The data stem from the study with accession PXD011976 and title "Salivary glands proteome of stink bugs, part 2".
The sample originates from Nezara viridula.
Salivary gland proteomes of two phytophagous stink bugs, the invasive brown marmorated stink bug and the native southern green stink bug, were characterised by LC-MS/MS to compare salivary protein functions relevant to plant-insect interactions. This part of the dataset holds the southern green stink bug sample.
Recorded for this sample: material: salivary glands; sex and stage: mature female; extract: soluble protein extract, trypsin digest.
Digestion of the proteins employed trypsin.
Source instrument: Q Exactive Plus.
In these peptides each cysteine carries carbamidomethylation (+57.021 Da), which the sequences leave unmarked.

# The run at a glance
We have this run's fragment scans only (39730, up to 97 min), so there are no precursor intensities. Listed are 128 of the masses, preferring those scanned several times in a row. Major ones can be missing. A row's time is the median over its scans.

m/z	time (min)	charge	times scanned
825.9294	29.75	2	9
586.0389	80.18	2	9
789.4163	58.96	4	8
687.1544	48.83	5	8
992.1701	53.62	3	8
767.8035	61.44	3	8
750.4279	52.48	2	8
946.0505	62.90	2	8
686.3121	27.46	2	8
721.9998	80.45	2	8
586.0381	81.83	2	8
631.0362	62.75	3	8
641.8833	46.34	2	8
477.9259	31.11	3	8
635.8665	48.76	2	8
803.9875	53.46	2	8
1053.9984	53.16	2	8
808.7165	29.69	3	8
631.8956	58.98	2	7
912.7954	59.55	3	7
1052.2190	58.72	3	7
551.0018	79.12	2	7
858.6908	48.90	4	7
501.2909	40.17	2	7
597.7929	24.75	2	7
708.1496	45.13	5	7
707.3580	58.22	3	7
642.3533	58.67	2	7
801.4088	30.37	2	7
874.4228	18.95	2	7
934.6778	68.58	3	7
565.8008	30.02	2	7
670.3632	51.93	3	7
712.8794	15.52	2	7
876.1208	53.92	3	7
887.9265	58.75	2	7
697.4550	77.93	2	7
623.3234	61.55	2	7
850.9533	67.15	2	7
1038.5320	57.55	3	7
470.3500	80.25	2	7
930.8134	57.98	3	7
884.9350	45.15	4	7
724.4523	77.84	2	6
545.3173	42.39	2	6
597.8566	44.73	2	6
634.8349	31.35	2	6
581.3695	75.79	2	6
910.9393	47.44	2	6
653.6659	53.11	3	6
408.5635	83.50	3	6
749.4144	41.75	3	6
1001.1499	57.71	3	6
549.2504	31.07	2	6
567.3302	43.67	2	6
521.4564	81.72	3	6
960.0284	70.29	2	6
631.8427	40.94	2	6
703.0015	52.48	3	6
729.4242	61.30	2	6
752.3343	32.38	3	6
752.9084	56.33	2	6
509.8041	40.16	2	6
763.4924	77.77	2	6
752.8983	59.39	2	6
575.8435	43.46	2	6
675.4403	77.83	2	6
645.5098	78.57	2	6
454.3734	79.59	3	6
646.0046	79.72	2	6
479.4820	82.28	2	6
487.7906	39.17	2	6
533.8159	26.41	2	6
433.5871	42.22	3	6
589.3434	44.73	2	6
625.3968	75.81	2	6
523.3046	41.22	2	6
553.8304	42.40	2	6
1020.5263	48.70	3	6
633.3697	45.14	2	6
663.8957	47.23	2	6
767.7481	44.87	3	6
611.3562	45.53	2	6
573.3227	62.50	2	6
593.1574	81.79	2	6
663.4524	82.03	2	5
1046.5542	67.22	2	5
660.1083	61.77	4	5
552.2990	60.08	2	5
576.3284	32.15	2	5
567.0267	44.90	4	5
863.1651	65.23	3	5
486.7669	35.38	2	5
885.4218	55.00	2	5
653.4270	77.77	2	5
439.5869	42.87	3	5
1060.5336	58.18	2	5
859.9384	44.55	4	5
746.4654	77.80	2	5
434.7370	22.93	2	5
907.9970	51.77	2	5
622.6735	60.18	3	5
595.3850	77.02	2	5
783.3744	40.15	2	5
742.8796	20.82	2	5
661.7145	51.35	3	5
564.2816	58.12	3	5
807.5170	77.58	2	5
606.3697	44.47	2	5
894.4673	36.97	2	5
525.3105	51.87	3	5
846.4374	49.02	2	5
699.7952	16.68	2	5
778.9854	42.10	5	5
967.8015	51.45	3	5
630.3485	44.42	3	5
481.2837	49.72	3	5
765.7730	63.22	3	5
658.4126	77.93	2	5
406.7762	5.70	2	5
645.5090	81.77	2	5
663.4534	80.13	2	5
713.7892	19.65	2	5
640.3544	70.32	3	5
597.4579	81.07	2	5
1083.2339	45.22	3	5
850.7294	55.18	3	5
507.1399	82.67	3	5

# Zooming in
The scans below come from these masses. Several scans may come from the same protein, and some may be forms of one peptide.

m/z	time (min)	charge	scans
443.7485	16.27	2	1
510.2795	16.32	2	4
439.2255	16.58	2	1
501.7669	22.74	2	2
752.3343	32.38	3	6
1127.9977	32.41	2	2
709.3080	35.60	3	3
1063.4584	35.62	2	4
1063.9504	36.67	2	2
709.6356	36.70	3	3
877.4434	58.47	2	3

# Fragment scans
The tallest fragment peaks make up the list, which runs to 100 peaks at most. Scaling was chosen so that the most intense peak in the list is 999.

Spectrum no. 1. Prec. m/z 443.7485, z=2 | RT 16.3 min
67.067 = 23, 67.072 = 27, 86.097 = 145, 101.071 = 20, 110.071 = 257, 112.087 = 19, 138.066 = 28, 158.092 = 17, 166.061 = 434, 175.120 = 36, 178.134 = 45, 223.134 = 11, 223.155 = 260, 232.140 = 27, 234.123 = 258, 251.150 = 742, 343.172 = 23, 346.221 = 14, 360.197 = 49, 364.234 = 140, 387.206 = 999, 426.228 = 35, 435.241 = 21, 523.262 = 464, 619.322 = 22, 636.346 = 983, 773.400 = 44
Best match: INWIQGR
Posterior probability: 0.50
Protein: Uncharacterized protein (NEZAVI_LOCUS15437, A0A9P0MZ72), if the peptide is right
Ion assignments: 86.097 [imm L/I]; 101.071 [imm Q]; 112.087 [imm R-NH3]; 158.092 [y1-NH3+]; 175.120 [y1+]; 232.140 [y2+]; 343.172 [y3-NH3+]; 360.197 [y3+]; 387.206 [y6++]; 773.400 [y6+]

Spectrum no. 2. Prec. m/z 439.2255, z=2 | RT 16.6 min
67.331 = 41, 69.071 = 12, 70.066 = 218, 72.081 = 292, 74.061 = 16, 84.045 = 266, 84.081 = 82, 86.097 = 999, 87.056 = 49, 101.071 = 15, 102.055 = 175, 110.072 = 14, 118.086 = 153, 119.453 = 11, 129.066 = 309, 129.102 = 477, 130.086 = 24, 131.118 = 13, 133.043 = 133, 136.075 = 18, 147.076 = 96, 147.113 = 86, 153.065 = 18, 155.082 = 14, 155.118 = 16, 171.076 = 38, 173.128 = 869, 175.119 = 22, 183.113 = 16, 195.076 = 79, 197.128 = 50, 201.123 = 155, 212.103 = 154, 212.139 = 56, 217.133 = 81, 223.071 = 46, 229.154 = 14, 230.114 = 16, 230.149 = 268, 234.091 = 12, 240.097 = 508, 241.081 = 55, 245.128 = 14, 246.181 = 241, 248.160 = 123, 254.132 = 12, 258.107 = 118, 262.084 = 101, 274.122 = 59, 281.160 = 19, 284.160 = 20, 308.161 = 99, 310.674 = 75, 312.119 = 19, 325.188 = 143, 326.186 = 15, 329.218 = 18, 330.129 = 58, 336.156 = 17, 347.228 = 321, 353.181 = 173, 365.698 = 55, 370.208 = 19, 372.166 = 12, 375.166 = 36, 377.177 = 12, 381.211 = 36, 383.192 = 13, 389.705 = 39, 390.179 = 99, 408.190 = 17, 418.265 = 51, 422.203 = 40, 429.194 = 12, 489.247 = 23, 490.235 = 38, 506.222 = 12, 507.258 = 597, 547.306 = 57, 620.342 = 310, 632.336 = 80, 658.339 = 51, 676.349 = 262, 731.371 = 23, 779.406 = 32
Best match: EQICTKV
Posterior probability: 0.90
Protein: Peptidase S1 domain-containing protein (NEZAVI_LOCUS10082, A0A9P0HFB8)
Ion assignments: 72.081 [imm V]; 74.061 [imm T]; 84.045 [imm E-H2O]; 84.081 [imm K-NH3]; 86.097 [imm L/I]; 101.071 [imm Q]; 102.055 [a1+]; 118.086 [y1+]; 133.043 [imm C(cam)]; 212.139 [int(TK-H2O)]; 229.154 [y2-NH3+]; 230.114 [a2+]; 230.149 [int(TK)]; 234.091 [int(CT-CO)]; 240.097 [b2-H2O+]; 241.081 [b2-NH3+]; 245.128 [y4-H2O++]; 246.181 [y2+]; 254.132 [y4++]; 258.107 [b2+]; 262.084 [int(CT)]; 274.122 [int(IC)]; 310.674 [y5++]; 329.218 [y3-H2O+]; 347.228 [y3+]; 353.181 [b3-H2O+]; 365.698 [y6-H2O++]; 372.166 [int(CTK-H2O)]; 375.166 [int(ICT)]; 390.179 [int(CTK)]; 489.247 [y4-H2O+]; 490.235 [y4-NH3+]; 507.258 [y4+]; 620.342 [y5+]; 731.371 [y6-NH3+]

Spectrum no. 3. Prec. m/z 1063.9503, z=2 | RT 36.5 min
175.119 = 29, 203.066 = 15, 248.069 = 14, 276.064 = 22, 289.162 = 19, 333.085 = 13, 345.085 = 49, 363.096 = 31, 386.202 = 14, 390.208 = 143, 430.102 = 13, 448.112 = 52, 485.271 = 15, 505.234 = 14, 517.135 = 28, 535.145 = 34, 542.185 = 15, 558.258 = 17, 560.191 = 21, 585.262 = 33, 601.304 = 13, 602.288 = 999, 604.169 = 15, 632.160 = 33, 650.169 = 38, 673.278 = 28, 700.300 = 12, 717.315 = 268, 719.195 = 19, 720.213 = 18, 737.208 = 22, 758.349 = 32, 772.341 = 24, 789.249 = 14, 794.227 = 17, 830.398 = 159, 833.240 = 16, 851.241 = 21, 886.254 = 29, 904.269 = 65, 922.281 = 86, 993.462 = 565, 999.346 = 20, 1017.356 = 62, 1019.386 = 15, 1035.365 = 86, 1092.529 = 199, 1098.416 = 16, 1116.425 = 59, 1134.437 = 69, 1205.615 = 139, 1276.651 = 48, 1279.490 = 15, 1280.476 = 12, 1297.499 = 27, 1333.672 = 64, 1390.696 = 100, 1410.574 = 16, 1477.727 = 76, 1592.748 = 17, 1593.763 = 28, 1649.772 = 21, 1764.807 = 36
Best match: DSCN[+0.9840]GDSGGALVYLDPDTNR
Posterior probability: 0.99
Protein: Peptidase S1 domain-containing protein (NEZAVI_LOCUS10082, A0A9P0HFB8)
Ion assignments: 175.119 [y1+]; 203.066 [b2+]; 248.069 [int(SC)]; 276.064 [int(CN[+0.9840])]; 289.162 [y2+]; 333.085 [int(CN[+0.9840]G)]; 345.085 [b3-H2O+]; 363.096 [b3+]; 390.208 [y3+]; 448.112 [int(CN[+0.9840]GD)]; 505.234 [y4+]; 517.135 [b5-H2O+]; 535.145 [b5+]; 585.262 [y5-NH3+]; 602.288 [y5+]; 632.160 [b6-H2O+]; 650.169 [b6+]; 717.315 [y6+]; 719.195 [b7-H2O+]; 737.208 [b7+]; 794.227 [b8+]; 830.398 [y7+]; 833.240 [b9-H2O+]; 851.241 [b9+]; 904.269 [b10-H2O+]; 922.281 [b10+]; 993.462 [y8+]; 1017.356 [b11-H2O+]; 1035.365 [b11+]; 1092.529 [y9+]; 1116.425 [b12-H2O+]; 1134.437 [b12+]; 1205.615 [y10+]; 1276.651 [y11+]; 1279.490 [b13-H2O+]; 1280.476 [b13-NH3+]; 1297.499 [b13+]; 1333.672 [y12+]; 1390.696 [y13+]; 1410.574 [b14+]; 1477.727 [y14+]; 1592.748 [y15+]; 1593.763 [y15+ isotope]; 1649.772 [y16+]; 1764.807 [y17+]

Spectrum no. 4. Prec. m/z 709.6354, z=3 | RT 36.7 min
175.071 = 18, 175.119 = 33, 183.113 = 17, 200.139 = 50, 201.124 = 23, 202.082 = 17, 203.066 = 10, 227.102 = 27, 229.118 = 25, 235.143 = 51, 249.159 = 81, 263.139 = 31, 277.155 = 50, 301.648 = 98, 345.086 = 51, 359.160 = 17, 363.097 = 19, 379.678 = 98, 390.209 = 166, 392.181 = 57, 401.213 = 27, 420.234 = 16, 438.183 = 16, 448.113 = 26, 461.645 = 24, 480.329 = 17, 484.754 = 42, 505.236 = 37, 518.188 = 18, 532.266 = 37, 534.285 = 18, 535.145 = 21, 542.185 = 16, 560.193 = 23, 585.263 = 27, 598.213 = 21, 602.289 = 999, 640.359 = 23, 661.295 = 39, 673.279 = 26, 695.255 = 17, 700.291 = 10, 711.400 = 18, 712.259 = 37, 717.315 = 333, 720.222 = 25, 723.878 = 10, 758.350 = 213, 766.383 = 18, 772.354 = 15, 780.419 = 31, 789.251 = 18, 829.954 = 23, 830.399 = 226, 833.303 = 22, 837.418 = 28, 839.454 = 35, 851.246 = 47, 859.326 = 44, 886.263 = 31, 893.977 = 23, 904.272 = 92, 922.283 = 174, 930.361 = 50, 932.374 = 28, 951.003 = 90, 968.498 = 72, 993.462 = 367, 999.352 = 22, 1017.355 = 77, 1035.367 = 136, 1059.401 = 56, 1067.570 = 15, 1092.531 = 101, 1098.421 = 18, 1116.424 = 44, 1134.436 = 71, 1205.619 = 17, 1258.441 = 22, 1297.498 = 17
Same neutral mass as scan 3, in a different charge state and at about the same time. Shared peaks include scan 3's y3+, y4+, y5+, y6+, y7+, y8+, y9+ and y10+.
Best match: DSCN[+0.9840]GDSGGALVYLDPDTNR
Posterior probability: 0.95
Protein: Peptidase S1 domain-containing protein (NEZAVI_LOCUS10082, A0A9P0HFB8)
Ion assignments: 175.071 [a2+]; 175.119 [y1+]; 201.124 [int(LD-CO)]; 202.082 [int(SGG)]; 203.066 [b2+]; 229.118 [int(LD)]; 235.143 [int(VY-CO)]; 249.159 [int(YL-CO)]; 263.139 [int(VY)]; 277.155 [int(YL)]; 301.648 [y5++]; 345.086 [b3-H2O+]; 359.160 [y6++]; 363.097 [b3+]; 390.209 [y3+]; 392.181 [int(YLD)]; 448.113 [int(CN[+0.9840]GD)]; 505.236 [y4+]; 535.145 [b5+]; 585.263 [y5-NH3+]; 602.289 [y5+]; 700.291 [y6-NH3+]; 717.315 [y6+]; 830.399 [y7+]; 851.246 [b9+]; 904.272 [b10-H2O+]; 922.283 [b10+]; 993.462 [y8+]; 1017.355 [b11-H2O+]; 1035.367 [b11+]; 1092.531 [y9+]; 1116.424 [b12-H2O+]; 1134.436 [b12+]; 1205.619 [y10+]; 1297.498 [b13+]

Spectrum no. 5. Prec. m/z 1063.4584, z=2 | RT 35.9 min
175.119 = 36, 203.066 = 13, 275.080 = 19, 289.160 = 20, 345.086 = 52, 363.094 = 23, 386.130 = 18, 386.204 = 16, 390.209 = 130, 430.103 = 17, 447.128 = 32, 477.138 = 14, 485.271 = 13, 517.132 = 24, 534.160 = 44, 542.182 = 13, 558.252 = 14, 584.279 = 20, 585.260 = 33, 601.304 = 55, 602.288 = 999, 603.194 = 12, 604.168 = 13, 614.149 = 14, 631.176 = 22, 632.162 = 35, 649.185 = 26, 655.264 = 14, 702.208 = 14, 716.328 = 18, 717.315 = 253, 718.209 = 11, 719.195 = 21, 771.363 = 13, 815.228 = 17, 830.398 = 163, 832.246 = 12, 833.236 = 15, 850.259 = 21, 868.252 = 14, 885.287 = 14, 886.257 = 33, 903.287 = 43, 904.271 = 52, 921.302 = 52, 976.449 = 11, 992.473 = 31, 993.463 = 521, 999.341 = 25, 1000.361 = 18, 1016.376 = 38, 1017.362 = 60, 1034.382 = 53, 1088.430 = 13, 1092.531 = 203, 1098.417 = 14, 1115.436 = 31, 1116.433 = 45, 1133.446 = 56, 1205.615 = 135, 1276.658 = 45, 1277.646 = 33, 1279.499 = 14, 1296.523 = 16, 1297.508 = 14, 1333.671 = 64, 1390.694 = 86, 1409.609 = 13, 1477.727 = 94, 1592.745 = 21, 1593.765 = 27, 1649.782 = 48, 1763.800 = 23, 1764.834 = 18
Relative to scan 4, this peptide measures about 0.98 Da lighter. Shared peaks include that scan's y1+, y3+, y5+, y6+, y7+, y8+, y9+ and y10+. Shifted by that mass: that scan's b5+ to 534.160, b9+ to 850.259, b10+ to 921.302, b11+ to 1034.382, b12+ to 1133.446.
Best match: DSCNGDSGGALVYLDPDTNR
Posterior probability: 0.99
Protein: Peptidase S1 domain-containing protein (NEZAVI_LOCUS10082, A0A9P0HFB8)
Ion assignments: 175.119 [y1+]; 203.066 [b2+]; 275.080 [int(CN)]; 289.160 [y2+]; 345.086 [b3-H2O+]; 363.094 [b3+]; 390.209 [y3+]; 447.128 [int(CNGD)]; 477.138 [b4+]; 517.132 [b5-NH3+]; 534.160 [b5+]; 584.279 [y5-H2O+]; 585.260 [y5-NH3+]; 602.288 [y5+]; 631.176 [b6-H2O+]; 632.162 [b6-NH3+]; 649.185 [b6+]; 717.315 [y6+]; 718.209 [b7-H2O+]; 719.195 [b7-NH3+]; 830.398 [y7+]; 832.246 [b9-H2O+]; 833.236 [b9-NH3+]; 850.259 [b9+]; 903.287 [b10-H2O+]; 904.271 [b10-NH3+]; 921.302 [b10+]; 993.463 [y8+]; 1016.376 [b11-H2O+]; 1017.362 [b11-NH3+]; 1034.382 [b11+]; 1092.531 [y9+]; 1115.436 [b12-H2O+]; 1116.433 [b12-NH3+]; 1133.446 [b12+]; 1205.615 [y10+]; 1276.658 [y11+]; 1279.499 [b13-NH3+]; 1296.523 [b13+]; 1333.671 [y12+]; 1390.694 [y13+]; 1409.609 [b14+]; 1477.727 [y14+]; 1592.745 [y15+]; 1649.782 [y16+]; 1763.800 [y17+]

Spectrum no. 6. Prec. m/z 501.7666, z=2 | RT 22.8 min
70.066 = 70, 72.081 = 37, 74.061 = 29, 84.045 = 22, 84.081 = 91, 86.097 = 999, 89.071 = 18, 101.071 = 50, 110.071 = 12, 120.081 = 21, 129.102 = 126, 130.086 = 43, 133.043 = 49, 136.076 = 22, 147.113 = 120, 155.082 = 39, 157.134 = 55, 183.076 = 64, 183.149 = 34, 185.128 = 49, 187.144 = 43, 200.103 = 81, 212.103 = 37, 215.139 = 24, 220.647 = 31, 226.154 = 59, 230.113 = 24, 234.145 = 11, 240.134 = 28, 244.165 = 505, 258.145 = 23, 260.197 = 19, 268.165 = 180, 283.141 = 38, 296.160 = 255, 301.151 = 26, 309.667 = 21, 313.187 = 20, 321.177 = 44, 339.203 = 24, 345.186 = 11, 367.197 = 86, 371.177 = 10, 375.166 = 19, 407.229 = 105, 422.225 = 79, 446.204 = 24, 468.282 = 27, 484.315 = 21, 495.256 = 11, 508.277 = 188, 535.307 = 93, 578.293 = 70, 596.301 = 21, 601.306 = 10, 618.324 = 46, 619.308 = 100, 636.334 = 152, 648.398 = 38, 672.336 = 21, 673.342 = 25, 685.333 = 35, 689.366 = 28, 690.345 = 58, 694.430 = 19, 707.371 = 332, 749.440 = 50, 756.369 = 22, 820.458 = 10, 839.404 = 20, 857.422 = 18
Best match: [-17.0265]-QAIAQTYPK
Posterior probability: 0.99
Protein: Peptidase S1 domain-containing protein (NEZAVI_LOCUS10082, A0A9P0HFB8)
Ion assignments: 70.066 [imm P]; 74.061 [imm T]; 84.045 [a1+]; 84.081 [imm K-NH3]; 86.097 [imm L/I]; 101.071 [imm Q]; 129.102 [y1-H2O+]; 130.086 [y1-NH3+]; 136.076 [imm Y]; 147.113 [y1+]; 155.082 [a2+]; 157.134 [int(AI-CO)]; 183.076 [b2+]; 185.128 [int(AI)]; 200.103 [int(AQ)]; 212.103 [int(QT-H2O)]; 226.154 [y2-H2O+]; 230.113 [int(QT)]; 244.165 [y2+]; 268.165 [a3+]; 283.141 [int(AQT-H2O)]; 296.160 [b3+]; 301.151 [int(AQT)]; 309.667 [y5-H2O++]; 313.187 [int(IAQ)]; 339.203 [a4+]; 345.186 [y6-H2O++]; 367.197 [b4+]; 407.229 [y3+]; 495.256 [b5+]; 508.277 [y4+]; 578.293 [b6-H2O+]; 596.301 [b6+]; 618.324 [y5-H2O+]; 619.308 [y5-NH3+]; 636.334 [y5+]; 689.366 [y6-H2O+]; 690.345 [y6-NH3+]; 707.371 [y6+]; 820.458 [y7+]

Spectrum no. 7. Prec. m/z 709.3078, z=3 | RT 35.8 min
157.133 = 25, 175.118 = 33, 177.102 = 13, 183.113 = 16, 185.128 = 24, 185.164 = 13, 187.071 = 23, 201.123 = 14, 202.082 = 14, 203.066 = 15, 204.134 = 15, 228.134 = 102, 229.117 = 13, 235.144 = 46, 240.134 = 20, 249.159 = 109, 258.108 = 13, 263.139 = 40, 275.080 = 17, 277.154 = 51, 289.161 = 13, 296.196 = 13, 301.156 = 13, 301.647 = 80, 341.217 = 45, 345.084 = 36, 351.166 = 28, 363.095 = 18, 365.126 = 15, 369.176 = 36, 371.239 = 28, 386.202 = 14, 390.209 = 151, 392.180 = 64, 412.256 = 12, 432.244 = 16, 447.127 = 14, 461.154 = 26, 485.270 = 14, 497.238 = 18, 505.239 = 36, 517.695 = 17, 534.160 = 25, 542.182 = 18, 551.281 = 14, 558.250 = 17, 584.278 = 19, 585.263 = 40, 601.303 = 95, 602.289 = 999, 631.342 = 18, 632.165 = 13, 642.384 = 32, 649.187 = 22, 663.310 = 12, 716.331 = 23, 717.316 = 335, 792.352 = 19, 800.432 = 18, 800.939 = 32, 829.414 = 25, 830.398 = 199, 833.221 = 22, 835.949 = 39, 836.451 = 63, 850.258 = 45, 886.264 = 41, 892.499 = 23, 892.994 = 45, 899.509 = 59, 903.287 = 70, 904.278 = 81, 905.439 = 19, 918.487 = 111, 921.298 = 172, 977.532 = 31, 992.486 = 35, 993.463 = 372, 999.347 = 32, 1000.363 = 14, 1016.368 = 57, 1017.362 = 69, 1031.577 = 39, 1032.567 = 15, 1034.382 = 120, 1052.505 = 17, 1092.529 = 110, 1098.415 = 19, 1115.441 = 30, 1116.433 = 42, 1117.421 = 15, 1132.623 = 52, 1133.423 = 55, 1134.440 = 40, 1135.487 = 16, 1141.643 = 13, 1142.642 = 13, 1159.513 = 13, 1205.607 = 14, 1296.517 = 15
Same neutral mass as scan 5, at another charge and at about the same time. Shared peaks include that scan's y2+, y3+, y5+, y6+, y7+, y8+, y9+ and y10+.
Best match: DSCNGDSGGALVYLDPDTNR
Posterior probability: 0.99
Protein: Peptidase S1 domain-containing protein (NEZAVI_LOCUS10082, A0A9P0HFB8)
Ion assignments: 157.133 [int(AL-CO)]; 175.118 [y1+]; 185.128 [int(AL)]; 201.123 [int(LD-CO)]; 202.082 [int(SGG)]; 203.066 [b2+]; 229.117 [int(LD)]; 235.144 [int(VY-CO)]; 249.159 [int(YL-CO)]; 263.139 [int(VY)]; 275.080 [int(CN)]; 277.154 [int(YL)]; 289.161 [y2+]; 301.647 [y5++]; 341.217 [int(GALV)]; 345.084 [b3-H2O+]; 363.095 [b3+]; 390.209 [y3+]; 392.180 [int(YLD)]; 447.127 [int(CNGD)]; 497.238 [y8++]; 505.239 [y4+]; 534.160 [b5+]; 584.278 [y5-H2O+]; 585.263 [y5-NH3+]; 602.289 [y5+]; 632.165 [b6-NH3+]; 649.187 [b6+]; 717.316 [y6+]; 830.398 [y7+]; 850.258 [b9+]; 903.287 [b10-H2O+]; 904.278 [b10-NH3+]; 921.298 [b10+]; 993.463 [y8+]; 1016.368 [b11-H2O+]; 1017.362 [b11-NH3+]; 1034.382 [b11+]; 1092.529 [y9+]; 1115.441 [b12-H2O+]; 1116.433 [b12-NH3+]; 1205.607 [y10+]; 1296.517 [b13+]

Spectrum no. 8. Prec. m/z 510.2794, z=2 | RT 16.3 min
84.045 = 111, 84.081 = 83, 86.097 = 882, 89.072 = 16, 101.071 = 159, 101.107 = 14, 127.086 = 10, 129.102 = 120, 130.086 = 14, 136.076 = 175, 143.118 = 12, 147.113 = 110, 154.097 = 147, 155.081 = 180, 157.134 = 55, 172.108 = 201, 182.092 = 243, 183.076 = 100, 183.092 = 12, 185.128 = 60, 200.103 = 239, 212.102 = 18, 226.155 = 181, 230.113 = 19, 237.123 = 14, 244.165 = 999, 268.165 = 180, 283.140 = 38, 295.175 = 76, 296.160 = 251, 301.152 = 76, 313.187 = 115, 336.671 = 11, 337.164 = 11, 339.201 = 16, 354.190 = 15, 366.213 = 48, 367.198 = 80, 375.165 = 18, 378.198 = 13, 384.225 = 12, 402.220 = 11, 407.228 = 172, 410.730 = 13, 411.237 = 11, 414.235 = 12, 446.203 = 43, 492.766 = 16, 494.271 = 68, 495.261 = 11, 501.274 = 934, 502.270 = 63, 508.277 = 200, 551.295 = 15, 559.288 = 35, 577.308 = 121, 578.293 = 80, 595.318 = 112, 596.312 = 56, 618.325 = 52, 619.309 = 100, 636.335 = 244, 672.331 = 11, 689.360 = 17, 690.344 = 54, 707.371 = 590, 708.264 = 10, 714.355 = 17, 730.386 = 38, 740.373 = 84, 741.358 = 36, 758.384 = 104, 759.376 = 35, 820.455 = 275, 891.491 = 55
Against scan 6, this peptide measures about 17.03 Da heavier. Shared peaks include scan 6's y1+, y2+, y3+, y4+, y5+, y6+ and y7+. Shifted by that mass: that scan's b2+ to 200.103, b3+ to 313.187, b4+ to 384.225.
Best match: QAIAQTYPK
Posterior probability: 0.99
Protein: Peptidase S1 domain-containing protein (NEZAVI_LOCUS10082, A0A9P0HFB8)
Ion assignments: 84.045 [imm Q-NH3]; 84.081 [imm K-NH3]; 86.097 [imm L/I]; 101.071 [a1+]; 101.107 [imm K]; 129.102 [y1-H2O+]; 130.086 [y1-NH3+]; 136.076 [imm Y]; 147.113 [y1+]; 157.134 [int(AI-CO)]; 172.108 [a2+]; 182.092 [b2-H2O+]; 183.076 [b2-NH3+]; 185.128 [int(AI)]; 200.103 [b2+]; 212.102 [int(QT-H2O)]; 226.155 [y2-H2O+]; 230.113 [int(QT)]; 244.165 [y2+]; 283.140 [int(AQT-H2O)]; 295.175 [b3-H2O+]; 296.160 [b3-NH3+]; 301.152 [int(AQT)]; 313.187 [b3+]; 354.190 [y6++]; 366.213 [b4-H2O+]; 367.198 [b4-NH3+]; 384.225 [b4+]; 402.220 [y7-NH3++]; 407.228 [y3+]; 410.730 [y7++]; 414.235 [int(IAQT)]; 494.271 [b5-H2O+]; 501.274 [p-H2O++]; 508.277 [y4+]; 595.318 [b6-H2O+]; 618.325 [y5-H2O+]; 619.309 [y5-NH3+]; 636.335 [y5+]; 689.360 [y6-H2O+]; 690.344 [y6-NH3+]; 707.371 [y6+]; 758.384 [b7-H2O+]; 820.455 [y7+]; 891.491 [y8+]

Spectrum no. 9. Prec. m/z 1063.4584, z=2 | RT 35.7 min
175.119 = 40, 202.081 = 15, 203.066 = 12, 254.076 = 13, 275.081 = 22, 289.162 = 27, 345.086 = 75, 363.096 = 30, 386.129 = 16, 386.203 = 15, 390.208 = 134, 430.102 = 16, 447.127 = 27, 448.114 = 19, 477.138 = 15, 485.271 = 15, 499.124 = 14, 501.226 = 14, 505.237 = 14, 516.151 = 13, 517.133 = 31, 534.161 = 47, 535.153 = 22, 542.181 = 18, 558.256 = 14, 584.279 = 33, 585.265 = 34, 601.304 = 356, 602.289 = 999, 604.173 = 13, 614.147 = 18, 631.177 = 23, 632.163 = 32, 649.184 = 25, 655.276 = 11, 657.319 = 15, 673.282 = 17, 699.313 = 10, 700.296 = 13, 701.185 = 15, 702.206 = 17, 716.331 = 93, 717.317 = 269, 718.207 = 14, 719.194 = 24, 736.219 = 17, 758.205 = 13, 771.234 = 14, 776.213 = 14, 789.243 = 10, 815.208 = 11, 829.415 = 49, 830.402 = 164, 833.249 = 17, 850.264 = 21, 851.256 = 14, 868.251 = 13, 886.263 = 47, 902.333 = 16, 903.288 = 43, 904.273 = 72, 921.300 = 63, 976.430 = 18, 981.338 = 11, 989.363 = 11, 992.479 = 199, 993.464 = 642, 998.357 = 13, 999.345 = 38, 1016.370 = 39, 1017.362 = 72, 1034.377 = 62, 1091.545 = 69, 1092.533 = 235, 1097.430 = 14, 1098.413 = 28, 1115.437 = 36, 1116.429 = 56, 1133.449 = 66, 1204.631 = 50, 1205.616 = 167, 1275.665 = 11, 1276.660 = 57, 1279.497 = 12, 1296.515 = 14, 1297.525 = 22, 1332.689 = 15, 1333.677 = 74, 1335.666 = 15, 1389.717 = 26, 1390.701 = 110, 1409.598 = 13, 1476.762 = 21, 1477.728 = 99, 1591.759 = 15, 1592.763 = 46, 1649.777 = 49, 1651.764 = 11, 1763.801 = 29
Same precursor as scan 5 and at about the same time. Recurring here: scan 5's y9+, y10+, y11+, y12+, y13+, y14+, y15+ and y16+.
Best match: DSCNGDSGGALVYLDPDTNR
Posterior probability: 0.99
Protein: Peptidase S1 domain-containing protein (NEZAVI_LOCUS10082, A0A9P0HFB8)
Ion assignments: 175.119 [y1+]; 202.081 [int(SGG)]; 203.066 [b2+]; 275.081 [int(CN)]; 289.162 [y2+]; 345.086 [b3-H2O+]; 363.096 [b3+]; 390.208 [y3+]; 447.127 [int(CNGD)]; 477.138 [b4+]; 505.237 [y4+]; 516.151 [b5-H2O+]; 517.133 [b5-NH3+]; 534.161 [b5+]; 584.279 [y5-H2O+]; 585.265 [y5-NH3+]; 602.289 [y5+]; 631.177 [b6-H2O+]; 632.163 [b6-NH3+]; 649.184 [b6+]; 699.313 [y6-H2O+]; 700.296 [y6-NH3+]; 717.317 [y6+]; 718.207 [b7-H2O+]; 719.194 [b7-NH3+]; 736.219 [b7+]; 776.213 [b8-NH3+]; 830.402 [y7+]; 850.264 [b9+]; 903.288 [b10-H2O+]; 904.273 [b10-NH3+]; 921.300 [b10+]; 976.430 [y8-NH3+]; 993.464 [y8+]; 1016.370 [b11-H2O+]; 1017.362 [b11-NH3+]; 1034.377 [b11+]; 1092.533 [y9+]; 1115.437 [b12-H2O+]; 1116.429 [b12-NH3+]; 1133.449 [b12+]; 1205.616 [y10+]; 1276.660 [y11+]; 1279.497 [b13-NH3+]; 1296.515 [b13+]; 1333.677 [y12+]; 1390.701 [y13+]; 1409.598 [b14+]; 1477.728 [y14+]; 1592.763 [y15+]; 1649.777 [y16+]

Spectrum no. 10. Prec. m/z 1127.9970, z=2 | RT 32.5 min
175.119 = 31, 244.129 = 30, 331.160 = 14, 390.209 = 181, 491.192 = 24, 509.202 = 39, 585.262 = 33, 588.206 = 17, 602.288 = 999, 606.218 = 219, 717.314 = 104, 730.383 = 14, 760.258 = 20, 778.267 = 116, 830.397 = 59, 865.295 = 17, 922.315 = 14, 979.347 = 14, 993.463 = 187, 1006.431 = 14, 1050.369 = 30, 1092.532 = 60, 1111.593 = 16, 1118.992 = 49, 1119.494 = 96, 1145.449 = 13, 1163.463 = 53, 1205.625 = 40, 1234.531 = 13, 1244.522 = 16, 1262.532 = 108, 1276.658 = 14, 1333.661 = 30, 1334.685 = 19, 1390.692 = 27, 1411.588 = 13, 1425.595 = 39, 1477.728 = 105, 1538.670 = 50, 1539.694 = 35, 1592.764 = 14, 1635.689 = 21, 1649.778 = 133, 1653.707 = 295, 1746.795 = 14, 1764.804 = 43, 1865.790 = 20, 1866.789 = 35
Compared with scan 3, this peptide measures about 128.09 Da heavier. Recurring here: that scan's y10+, y11+, y12+, y13+, y14+, y15+, y16+ and y17+. Moved by the same mass: scan 3's b2+ to 331.160 (b3+ here), b3+ to 491.192 (b4+ here), b6+ to 778.267 (b7+ here), b7+ to 865.295 (b8+ here), b8+ to 922.315 (b9+ here).
Best match: KDSCN[+0.9840]GDSGGALVYLDPDTNR
Posterior probability: 0.99
Protein: Peptidase S1 domain-containing protein (NEZAVI_LOCUS10082, A0A9P0HFB8)
Ion assignments: 175.119 [y1+]; 244.129 [b2+]; 331.160 [b3+]; 390.209 [y3+]; 491.192 [b4+]; 585.262 [y5-NH3+]; 588.206 [b5-H2O+]; 602.288 [y5+]; 606.218 [b5+]; 717.314 [y6+]; 760.258 [b7-H2O+]; 778.267 [b7+]; 830.397 [y7+]; 865.295 [b8+]; 922.315 [b9+]; 979.347 [b10+]; 993.463 [y8+]; 1006.431 [y19++]; 1050.369 [b11+]; 1092.532 [y9+]; 1118.992 [p-H2O++]; 1119.494 [p-NH3++]; 1145.449 [b12-H2O+]; 1163.463 [b12+]; 1205.625 [y10+]; 1234.531 [a13+]; 1244.522 [b13-H2O+]; 1262.532 [b13+]; 1276.658 [y11+]; 1333.661 [y12+]; 1390.692 [y13+]; 1425.595 [b14+]; 1477.728 [y14+]; 1538.670 [b15+]; 1592.764 [y15+]; 1635.689 [b16-H2O+]; 1649.778 [y16+]; 1653.707 [b16+]; 1746.795 [y17-H2O+]; 1764.804 [y17+]; 1865.790 [b18+]; 1866.789 [b18+ isotope]

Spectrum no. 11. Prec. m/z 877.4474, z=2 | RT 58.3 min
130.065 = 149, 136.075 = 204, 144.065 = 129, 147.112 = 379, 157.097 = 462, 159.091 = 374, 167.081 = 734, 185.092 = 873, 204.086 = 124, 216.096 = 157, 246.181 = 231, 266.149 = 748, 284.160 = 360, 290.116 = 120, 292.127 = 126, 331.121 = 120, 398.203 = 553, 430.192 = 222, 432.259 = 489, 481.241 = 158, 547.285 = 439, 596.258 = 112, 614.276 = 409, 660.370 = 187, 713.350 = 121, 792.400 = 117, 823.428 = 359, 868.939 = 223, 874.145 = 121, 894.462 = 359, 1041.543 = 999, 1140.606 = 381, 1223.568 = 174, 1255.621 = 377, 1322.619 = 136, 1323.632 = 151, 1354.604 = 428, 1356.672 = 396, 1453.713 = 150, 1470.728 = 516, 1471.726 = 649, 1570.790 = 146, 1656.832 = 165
Best match: PSVNTDVFAYIDWVK
Posterior probability: 0.99
Protein: Peptidase S1 domain-containing protein (NEZAVI_LOCUS10082, A0A9P0HFB8)
Ion assignments: 136.075 [imm Y]; 147.112 [y1+]; 157.097 [a2+]; 159.091 [imm W]; 167.081 [b2-H2O+]; 185.092 [b2+]; 216.096 [int(NT)]; 246.181 [y2+]; 266.149 [b3-H2O+]; 284.160 [b3+]; 398.203 [b4+]; 430.192 [int(VNTD)]; 432.259 [y3+]; 481.241 [b5-H2O+]; 547.285 [y4+]; 614.276 [b6+]; 660.370 [y5+]; 713.350 [b7+]; 823.428 [y6+]; 894.462 [y7+]; 1041.543 [y8+]; 1140.606 [y9+]; 1255.621 [y10+]; 1322.619 [b12+]; 1323.632 [b12+ isotope]; 1356.672 [y11+]; 1470.728 [y12+]; 1471.726 [y12+ isotope]; 1656.832 [y14+]

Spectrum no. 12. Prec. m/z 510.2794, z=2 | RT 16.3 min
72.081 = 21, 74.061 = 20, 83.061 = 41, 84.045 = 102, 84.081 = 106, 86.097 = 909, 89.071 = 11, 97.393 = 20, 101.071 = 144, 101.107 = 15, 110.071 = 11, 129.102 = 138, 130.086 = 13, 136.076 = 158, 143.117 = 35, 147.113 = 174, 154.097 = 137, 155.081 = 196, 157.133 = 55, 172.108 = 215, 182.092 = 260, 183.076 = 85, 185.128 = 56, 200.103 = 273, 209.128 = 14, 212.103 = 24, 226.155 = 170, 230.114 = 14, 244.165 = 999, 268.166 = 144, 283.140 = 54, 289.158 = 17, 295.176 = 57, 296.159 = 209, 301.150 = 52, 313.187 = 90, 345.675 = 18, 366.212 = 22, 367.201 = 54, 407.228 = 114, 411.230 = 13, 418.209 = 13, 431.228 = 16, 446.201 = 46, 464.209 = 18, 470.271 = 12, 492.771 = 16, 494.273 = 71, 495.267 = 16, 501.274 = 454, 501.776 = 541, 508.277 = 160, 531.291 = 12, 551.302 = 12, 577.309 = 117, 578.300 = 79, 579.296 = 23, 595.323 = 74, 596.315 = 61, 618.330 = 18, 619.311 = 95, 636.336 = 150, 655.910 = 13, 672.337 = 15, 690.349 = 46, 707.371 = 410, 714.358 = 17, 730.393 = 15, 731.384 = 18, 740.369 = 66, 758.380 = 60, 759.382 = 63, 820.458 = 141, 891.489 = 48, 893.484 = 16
The same precursor as scan 8 and at about the same time. Recurring here: scan 8's y1+, y2+, y3+, y4+, y5+, y6+, y7+ and y8+.
Best match: QAIAQTYPK
Posterior probability: 0.99
Protein: Peptidase S1 domain-containing protein (NEZAVI_LOCUS10082, A0A9P0HFB8)
Ion assignments: 74.061 [imm T]; 84.045 [imm Q-NH3]; 84.081 [imm K-NH3]; 86.097 [imm L/I]; 101.071 [a1+]; 101.107 [imm K]; 129.102 [y1-H2O+]; 130.086 [y1-NH3+]; 136.076 [imm Y]; 147.113 [y1+]; 157.133 [int(AI-CO)]; 172.108 [a2+]; 182.092 [b2-H2O+]; 183.076 [b2-NH3+]; 185.128 [int(AI)]; 200.103 [b2+]; 212.103 [int(QT-H2O)]; 226.155 [y2-H2O+]; 230.114 [int(QT)]; 244.165 [y2+]; 283.140 [int(AQT-H2O)]; 295.176 [b3-H2O+]; 296.159 [b3-NH3+]; 301.150 [int(AQT)]; 313.187 [b3+]; 345.675 [y6-NH3++]; 366.212 [b4-H2O+]; 367.201 [b4-NH3+]; 407.228 [y3+]; 494.273 [b5-H2O+]; 501.274 [p-H2O++]; 501.776 [p-H2O++ isotope]; 508.277 [y4+]; 595.323 [b6-H2O+]; 618.330 [y5-H2O+]; 619.311 [y5-NH3+]; 636.336 [y5+]; 690.349 [y6-NH3+]; 707.371 [y6+]; 758.380 [b7-H2O+]; 820.458 [y7+]; 891.489 [y8+]

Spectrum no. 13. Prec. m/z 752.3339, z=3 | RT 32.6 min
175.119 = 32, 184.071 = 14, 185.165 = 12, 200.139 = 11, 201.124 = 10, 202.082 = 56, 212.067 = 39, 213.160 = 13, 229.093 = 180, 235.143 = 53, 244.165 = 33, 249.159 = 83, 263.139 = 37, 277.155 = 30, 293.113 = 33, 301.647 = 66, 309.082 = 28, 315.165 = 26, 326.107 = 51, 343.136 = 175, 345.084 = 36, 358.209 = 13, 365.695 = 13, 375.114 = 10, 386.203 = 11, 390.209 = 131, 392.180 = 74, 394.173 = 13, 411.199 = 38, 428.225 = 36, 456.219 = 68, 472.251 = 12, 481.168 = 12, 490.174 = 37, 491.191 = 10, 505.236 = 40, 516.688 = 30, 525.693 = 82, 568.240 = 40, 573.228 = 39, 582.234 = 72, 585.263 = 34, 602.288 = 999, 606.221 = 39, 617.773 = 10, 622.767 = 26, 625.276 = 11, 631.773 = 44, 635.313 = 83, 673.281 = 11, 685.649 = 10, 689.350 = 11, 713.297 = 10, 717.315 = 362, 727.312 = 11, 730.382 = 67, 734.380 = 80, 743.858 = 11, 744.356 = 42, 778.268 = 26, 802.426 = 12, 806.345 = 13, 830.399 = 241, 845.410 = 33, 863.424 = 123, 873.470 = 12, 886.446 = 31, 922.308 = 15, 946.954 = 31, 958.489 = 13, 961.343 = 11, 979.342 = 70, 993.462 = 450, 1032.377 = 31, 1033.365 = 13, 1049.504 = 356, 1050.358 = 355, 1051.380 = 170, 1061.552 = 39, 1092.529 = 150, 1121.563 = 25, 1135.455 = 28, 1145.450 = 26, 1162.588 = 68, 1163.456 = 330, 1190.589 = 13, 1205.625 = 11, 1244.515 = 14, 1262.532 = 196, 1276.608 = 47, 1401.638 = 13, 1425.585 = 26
Same neutral mass as scan 10, at another charge and at about the same time. Shared peaks include scan 10's y1+, y3+, y5+, y6+, y7+, y8+, y9+ and y10+.
Best match: KDSCN[+0.9840]GDSGGALVYLDPDTNR
Posterior probability: 0.98
Protein: Peptidase S1 domain-containing protein (NEZAVI_LOCUS10082, A0A9P0HFB8)
Ion assignments: 175.119 [y1+]; 184.071 [int(SGG-H2O)]; 185.165 [int(LV-CO)]; 202.082 [int(SGG)]; 213.160 [int(LV)]; 235.143 [int(VY-CO)]; 249.159 [int(YL-CO)]; 263.139 [int(VY)]; 277.155 [int(YL)]; 301.647 [y5++]; 375.114 [int(N[+0.9840]GDS)]; 390.209 [y3+]; 392.180 [int(YLD)]; 481.168 [b10-H2O++]; 490.174 [b10++]; 491.191 [b4+]; 505.236 [y4+]; 516.688 [b11-H2O++]; 525.693 [b11++]; 573.228 [b12-H2O++]; 582.234 [b12++]; 585.263 [y5-NH3+]; 602.288 [y5+]; 606.221 [b5+]; 622.767 [b13-H2O++]; 631.773 [b13++]; 713.297 [b14++]; 717.315 [y6+]; 778.268 [b7+]; 830.399 [y7+]; 979.342 [b10+]; 993.462 [y8+]; 1032.377 [b11-H2O+]; 1092.529 [y9+]; 1145.450 [b12-H2O+]; 1163.456 [b12+]; 1205.625 [y10+]; 1244.515 [b13-H2O+]; 1262.532 [b13+]; 1425.585 [b14+]

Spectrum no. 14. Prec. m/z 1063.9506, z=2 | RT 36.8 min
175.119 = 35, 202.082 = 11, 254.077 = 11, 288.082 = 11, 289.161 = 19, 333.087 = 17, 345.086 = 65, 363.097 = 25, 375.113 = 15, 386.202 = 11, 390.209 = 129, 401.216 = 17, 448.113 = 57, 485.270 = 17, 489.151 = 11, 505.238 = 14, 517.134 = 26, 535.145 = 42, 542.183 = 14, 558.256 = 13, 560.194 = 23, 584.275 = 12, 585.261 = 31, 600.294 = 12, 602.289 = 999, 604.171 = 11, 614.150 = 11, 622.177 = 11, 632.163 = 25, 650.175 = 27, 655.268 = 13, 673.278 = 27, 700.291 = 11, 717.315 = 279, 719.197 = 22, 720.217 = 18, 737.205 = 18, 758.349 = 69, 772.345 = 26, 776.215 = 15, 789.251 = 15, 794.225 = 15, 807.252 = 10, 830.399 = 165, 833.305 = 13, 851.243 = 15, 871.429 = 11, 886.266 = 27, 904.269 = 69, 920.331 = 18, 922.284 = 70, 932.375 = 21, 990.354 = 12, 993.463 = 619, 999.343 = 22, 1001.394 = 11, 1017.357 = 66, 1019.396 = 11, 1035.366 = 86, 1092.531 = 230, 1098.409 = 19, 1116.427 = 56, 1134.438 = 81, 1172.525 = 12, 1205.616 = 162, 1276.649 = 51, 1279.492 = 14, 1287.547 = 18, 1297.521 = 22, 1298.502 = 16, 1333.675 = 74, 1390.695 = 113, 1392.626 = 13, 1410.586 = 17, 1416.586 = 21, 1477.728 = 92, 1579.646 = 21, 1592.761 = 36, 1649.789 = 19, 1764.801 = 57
The same precursor as scan 3 and at about the same time. Recurring here: scan 3's y10+, y11+, y12+, y13+, y14+, y15+, y16+ and y17+.
Best match: DSCN[+0.9840]GDSGGALVYLDPDTNR
Posterior probability: 0.98
Protein: Peptidase S1 domain-containing protein (NEZAVI_LOCUS10082, A0A9P0HFB8)
Ion assignments: 175.119 [y1+]; 202.082 [int(SGG)]; 288.082 [int(N[+0.9840]GD)]; 289.161 [y2+]; 333.087 [int(CN[+0.9840]G)]; 345.086 [b3-H2O+]; 363.097 [b3+]; 375.113 [int(N[+0.9840]GDS)]; 390.209 [y3+]; 448.113 [int(CN[+0.9840]GD)]; 505.238 [y4+]; 517.134 [b5-H2O+]; 535.145 [b5+]; 584.275 [y5-H2O+]; 585.261 [y5-NH3+]; 602.289 [y5+]; 622.177 [a6+]; 632.163 [b6-H2O+]; 650.175 [b6+]; 700.291 [y6-NH3+]; 717.315 [y6+]; 719.197 [b7-H2O+]; 737.205 [b7+]; 776.215 [b8-H2O+]; 794.225 [b8+]; 830.399 [y7+]; 851.243 [b9+]; 904.269 [b10-H2O+]; 922.284 [b10+]; 993.463 [y8+]; 1017.357 [b11-H2O+]; 1035.366 [b11+]; 1092.531 [y9+]; 1116.427 [b12-H2O+]; 1134.438 [b12+]; 1205.616 [y10+]; 1276.649 [y11+]; 1279.492 [b13-H2O+]; 1333.675 [y12+]; 1390.695 [y13+]; 1410.586 [b14+]; 1477.728 [y14+]; 1592.761 [y15+]; 1649.789 [y16+]; 1764.801 [y17+]

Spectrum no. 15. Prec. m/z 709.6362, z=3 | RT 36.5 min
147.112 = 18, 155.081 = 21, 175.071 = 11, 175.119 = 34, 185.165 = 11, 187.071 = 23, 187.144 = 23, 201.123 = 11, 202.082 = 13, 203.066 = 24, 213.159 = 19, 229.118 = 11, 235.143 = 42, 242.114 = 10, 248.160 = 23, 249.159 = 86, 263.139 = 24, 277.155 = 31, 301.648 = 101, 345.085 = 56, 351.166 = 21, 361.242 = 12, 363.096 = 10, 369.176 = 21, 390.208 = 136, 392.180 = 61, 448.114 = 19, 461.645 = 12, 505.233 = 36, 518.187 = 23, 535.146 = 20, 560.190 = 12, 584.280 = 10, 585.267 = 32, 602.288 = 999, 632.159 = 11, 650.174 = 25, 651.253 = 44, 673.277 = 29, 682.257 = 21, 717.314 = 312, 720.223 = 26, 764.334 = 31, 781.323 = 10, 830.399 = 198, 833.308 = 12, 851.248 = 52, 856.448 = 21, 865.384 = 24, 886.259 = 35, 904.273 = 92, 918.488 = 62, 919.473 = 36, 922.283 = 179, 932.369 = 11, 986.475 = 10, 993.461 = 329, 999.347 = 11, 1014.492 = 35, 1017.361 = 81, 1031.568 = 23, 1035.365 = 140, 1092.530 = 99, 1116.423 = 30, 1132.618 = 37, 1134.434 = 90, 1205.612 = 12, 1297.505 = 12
Same neutral mass as scan 14, at another charge and at about the same time. Recurring here: scan 14's y3+, y4+, y5+, y6+, y7+, y8+, y9+ and y10+.
Best match: DSCN[+0.9840]GDSGGALVYLDPDTNR
Posterior probability: 0.95
Protein: Peptidase S1 domain-containing protein (NEZAVI_LOCUS10082, A0A9P0HFB8)
Ion assignments: 175.071 [a2+]; 175.119 [y1+]; 185.165 [int(LV-CO)]; 201.123 [int(LD-CO)]; 202.082 [int(SGG)]; 203.066 [b2+]; 213.159 [int(LV)]; 229.118 [int(LD)]; 235.143 [int(VY-CO)]; 249.159 [int(YL-CO)]; 263.139 [int(VY)]; 277.155 [int(YL)]; 301.648 [y5++]; 345.085 [b3-H2O+]; 363.096 [b3+]; 390.208 [y3+]; 392.180 [int(YLD)]; 448.114 [int(CN[+0.9840]GD)]; 505.233 [y4+]; 535.146 [b5+]; 584.280 [y5-H2O+]; 585.267 [y5-NH3+]; 602.288 [y5+]; 632.159 [b6-H2O+]; 650.174 [b6+]; 717.314 [y6+]; 830.399 [y7+]; 851.248 [b9+]; 904.273 [b10-H2O+]; 922.283 [b10+]; 993.461 [y8+]; 1017.361 [b11-H2O+]; 1035.365 [b11+]; 1092.530 [y9+]; 1116.423 [b12-H2O+]; 1134.434 [b12+]; 1205.612 [y10+]; 1297.505 [b13+]

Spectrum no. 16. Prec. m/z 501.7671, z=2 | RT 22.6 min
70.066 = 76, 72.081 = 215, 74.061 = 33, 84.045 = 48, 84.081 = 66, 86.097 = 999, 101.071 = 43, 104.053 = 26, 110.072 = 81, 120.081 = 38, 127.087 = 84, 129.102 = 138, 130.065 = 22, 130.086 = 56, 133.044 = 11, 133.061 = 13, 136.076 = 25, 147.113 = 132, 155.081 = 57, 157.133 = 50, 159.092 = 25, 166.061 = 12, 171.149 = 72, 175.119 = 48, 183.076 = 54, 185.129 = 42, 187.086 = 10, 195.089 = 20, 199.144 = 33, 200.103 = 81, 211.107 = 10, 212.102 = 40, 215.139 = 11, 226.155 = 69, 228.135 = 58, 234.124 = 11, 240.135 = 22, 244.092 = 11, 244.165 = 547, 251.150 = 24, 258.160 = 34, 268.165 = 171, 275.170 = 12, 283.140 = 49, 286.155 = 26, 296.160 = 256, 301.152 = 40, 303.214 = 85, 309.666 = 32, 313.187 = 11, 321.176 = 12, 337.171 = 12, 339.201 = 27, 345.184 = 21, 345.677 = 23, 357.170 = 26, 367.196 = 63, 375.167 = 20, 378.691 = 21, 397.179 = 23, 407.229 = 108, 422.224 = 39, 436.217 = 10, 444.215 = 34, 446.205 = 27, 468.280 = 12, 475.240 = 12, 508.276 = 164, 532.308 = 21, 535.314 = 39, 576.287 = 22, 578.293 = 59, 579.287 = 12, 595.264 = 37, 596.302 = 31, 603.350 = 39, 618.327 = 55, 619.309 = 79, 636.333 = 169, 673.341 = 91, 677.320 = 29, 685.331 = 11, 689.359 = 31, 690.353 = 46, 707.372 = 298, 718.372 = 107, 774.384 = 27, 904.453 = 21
The same precursor as scan 6 and at about the same time. Recurring here: that scan's b4+, b6+, y1+, y2+, y3+, y4+, y5+ and y6+.
Best match: [-17.0265]-QAIAQTYPK
Posterior probability: 0.99
Protein: Peptidase S1 domain-containing protein (NEZAVI_LOCUS10082, A0A9P0HFB8)
Ion assignments: 70.066 [imm P]; 74.061 [imm T]; 84.045 [a1+]; 84.081 [imm K-NH3]; 86.097 [imm L/I]; 101.071 [imm Q]; 129.102 [y1-H2O+]; 130.086 [y1-NH3+]; 136.076 [imm Y]; 147.113 [y1+]; 155.081 [a2+]; 157.133 [int(AI-CO)]; 183.076 [b2+]; 185.129 [int(AI)]; 200.103 [int(AQ)]; 226.155 [y2-H2O+]; 244.165 [y2+]; 268.165 [a3+]; 283.140 [int(AQT-H2O)]; 296.160 [b3+]; 301.152 [int(AQT)]; 309.666 [y5-H2O++]; 313.187 [int(IAQ)]; 339.201 [a4+]; 345.184 [y6-H2O++]; 345.677 [y6-NH3++]; 367.196 [b4+]; 407.229 [y3+]; 508.276 [y4+]; 578.293 [b6-H2O+]; 596.302 [b6+]; 618.327 [y5-H2O+]; 619.309 [y5-NH3+]; 636.333 [y5+]; 689.359 [y6-H2O+]; 707.372 [y6+]
Probable co-eluting peptide: LNTPTGGWR (2+, m/z 501.26): 175.119 [y1+]; 228.135 [b2+]; 475.240 [y4+]; 576.287 [y5+]; 673.341 [y6+]; 774.384 [y7+]

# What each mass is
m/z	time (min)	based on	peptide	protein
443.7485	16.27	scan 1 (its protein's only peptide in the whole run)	INWIQGR (uncertain)	Uncharacterized protein (A0A9P0MZ72), if the peptide is right (rests on one peptide)
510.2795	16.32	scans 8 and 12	QAIAQTYPK	Peptidase S1 domain-containing protein (A0A9P0HFB8)
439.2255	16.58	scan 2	EQICTKV	Peptidase S1 domain-containing protein (A0A9P0HFB8)
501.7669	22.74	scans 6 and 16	[-17.0265]-QAIAQTYPK	Peptidase S1 domain-containing protein (A0A9P0HFB8)
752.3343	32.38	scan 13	KDSCN[+0.9840]GDSGGALVYLDPDTNR	Peptidase S1 domain-containing protein (A0A9P0HFB8)
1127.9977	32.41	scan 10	KDSCN[+0.9840]GDSGGALVYLDPDTNR	Peptidase S1 domain-containing protein (A0A9P0HFB8)
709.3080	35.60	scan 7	DSCNGDSGGALVYLDPDTNR	Peptidase S1 domain-containing protein (A0A9P0HFB8)
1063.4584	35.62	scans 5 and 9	DSCNGDSGGALVYLDPDTNR	Peptidase S1 domain-containing protein (A0A9P0HFB8)
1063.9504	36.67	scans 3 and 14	DSCN[+0.9840]GDSGGALVYLDPDTNR	Peptidase S1 domain-containing protein (A0A9P0HFB8)
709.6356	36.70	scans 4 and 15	DSCN[+0.9840]GDSGGALVYLDPDTNR	Peptidase S1 domain-containing protein (A0A9P0HFB8)
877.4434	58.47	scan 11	PSVNTDVFAYIDWVK	Peptidase S1 domain-containing protein (A0A9P0HFB8)

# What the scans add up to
- Scans 2, 3, 4, 5, 6, 7, 8, 9, 10, 11, 12, 13, 14, 15 and 16: 5 peptides of Peptidase S1 domain-containing protein (NEZAVI_LOCUS10082, A0A9P0HFB8). These scans cover residues 490-510 and 530-560 of its 560 residues.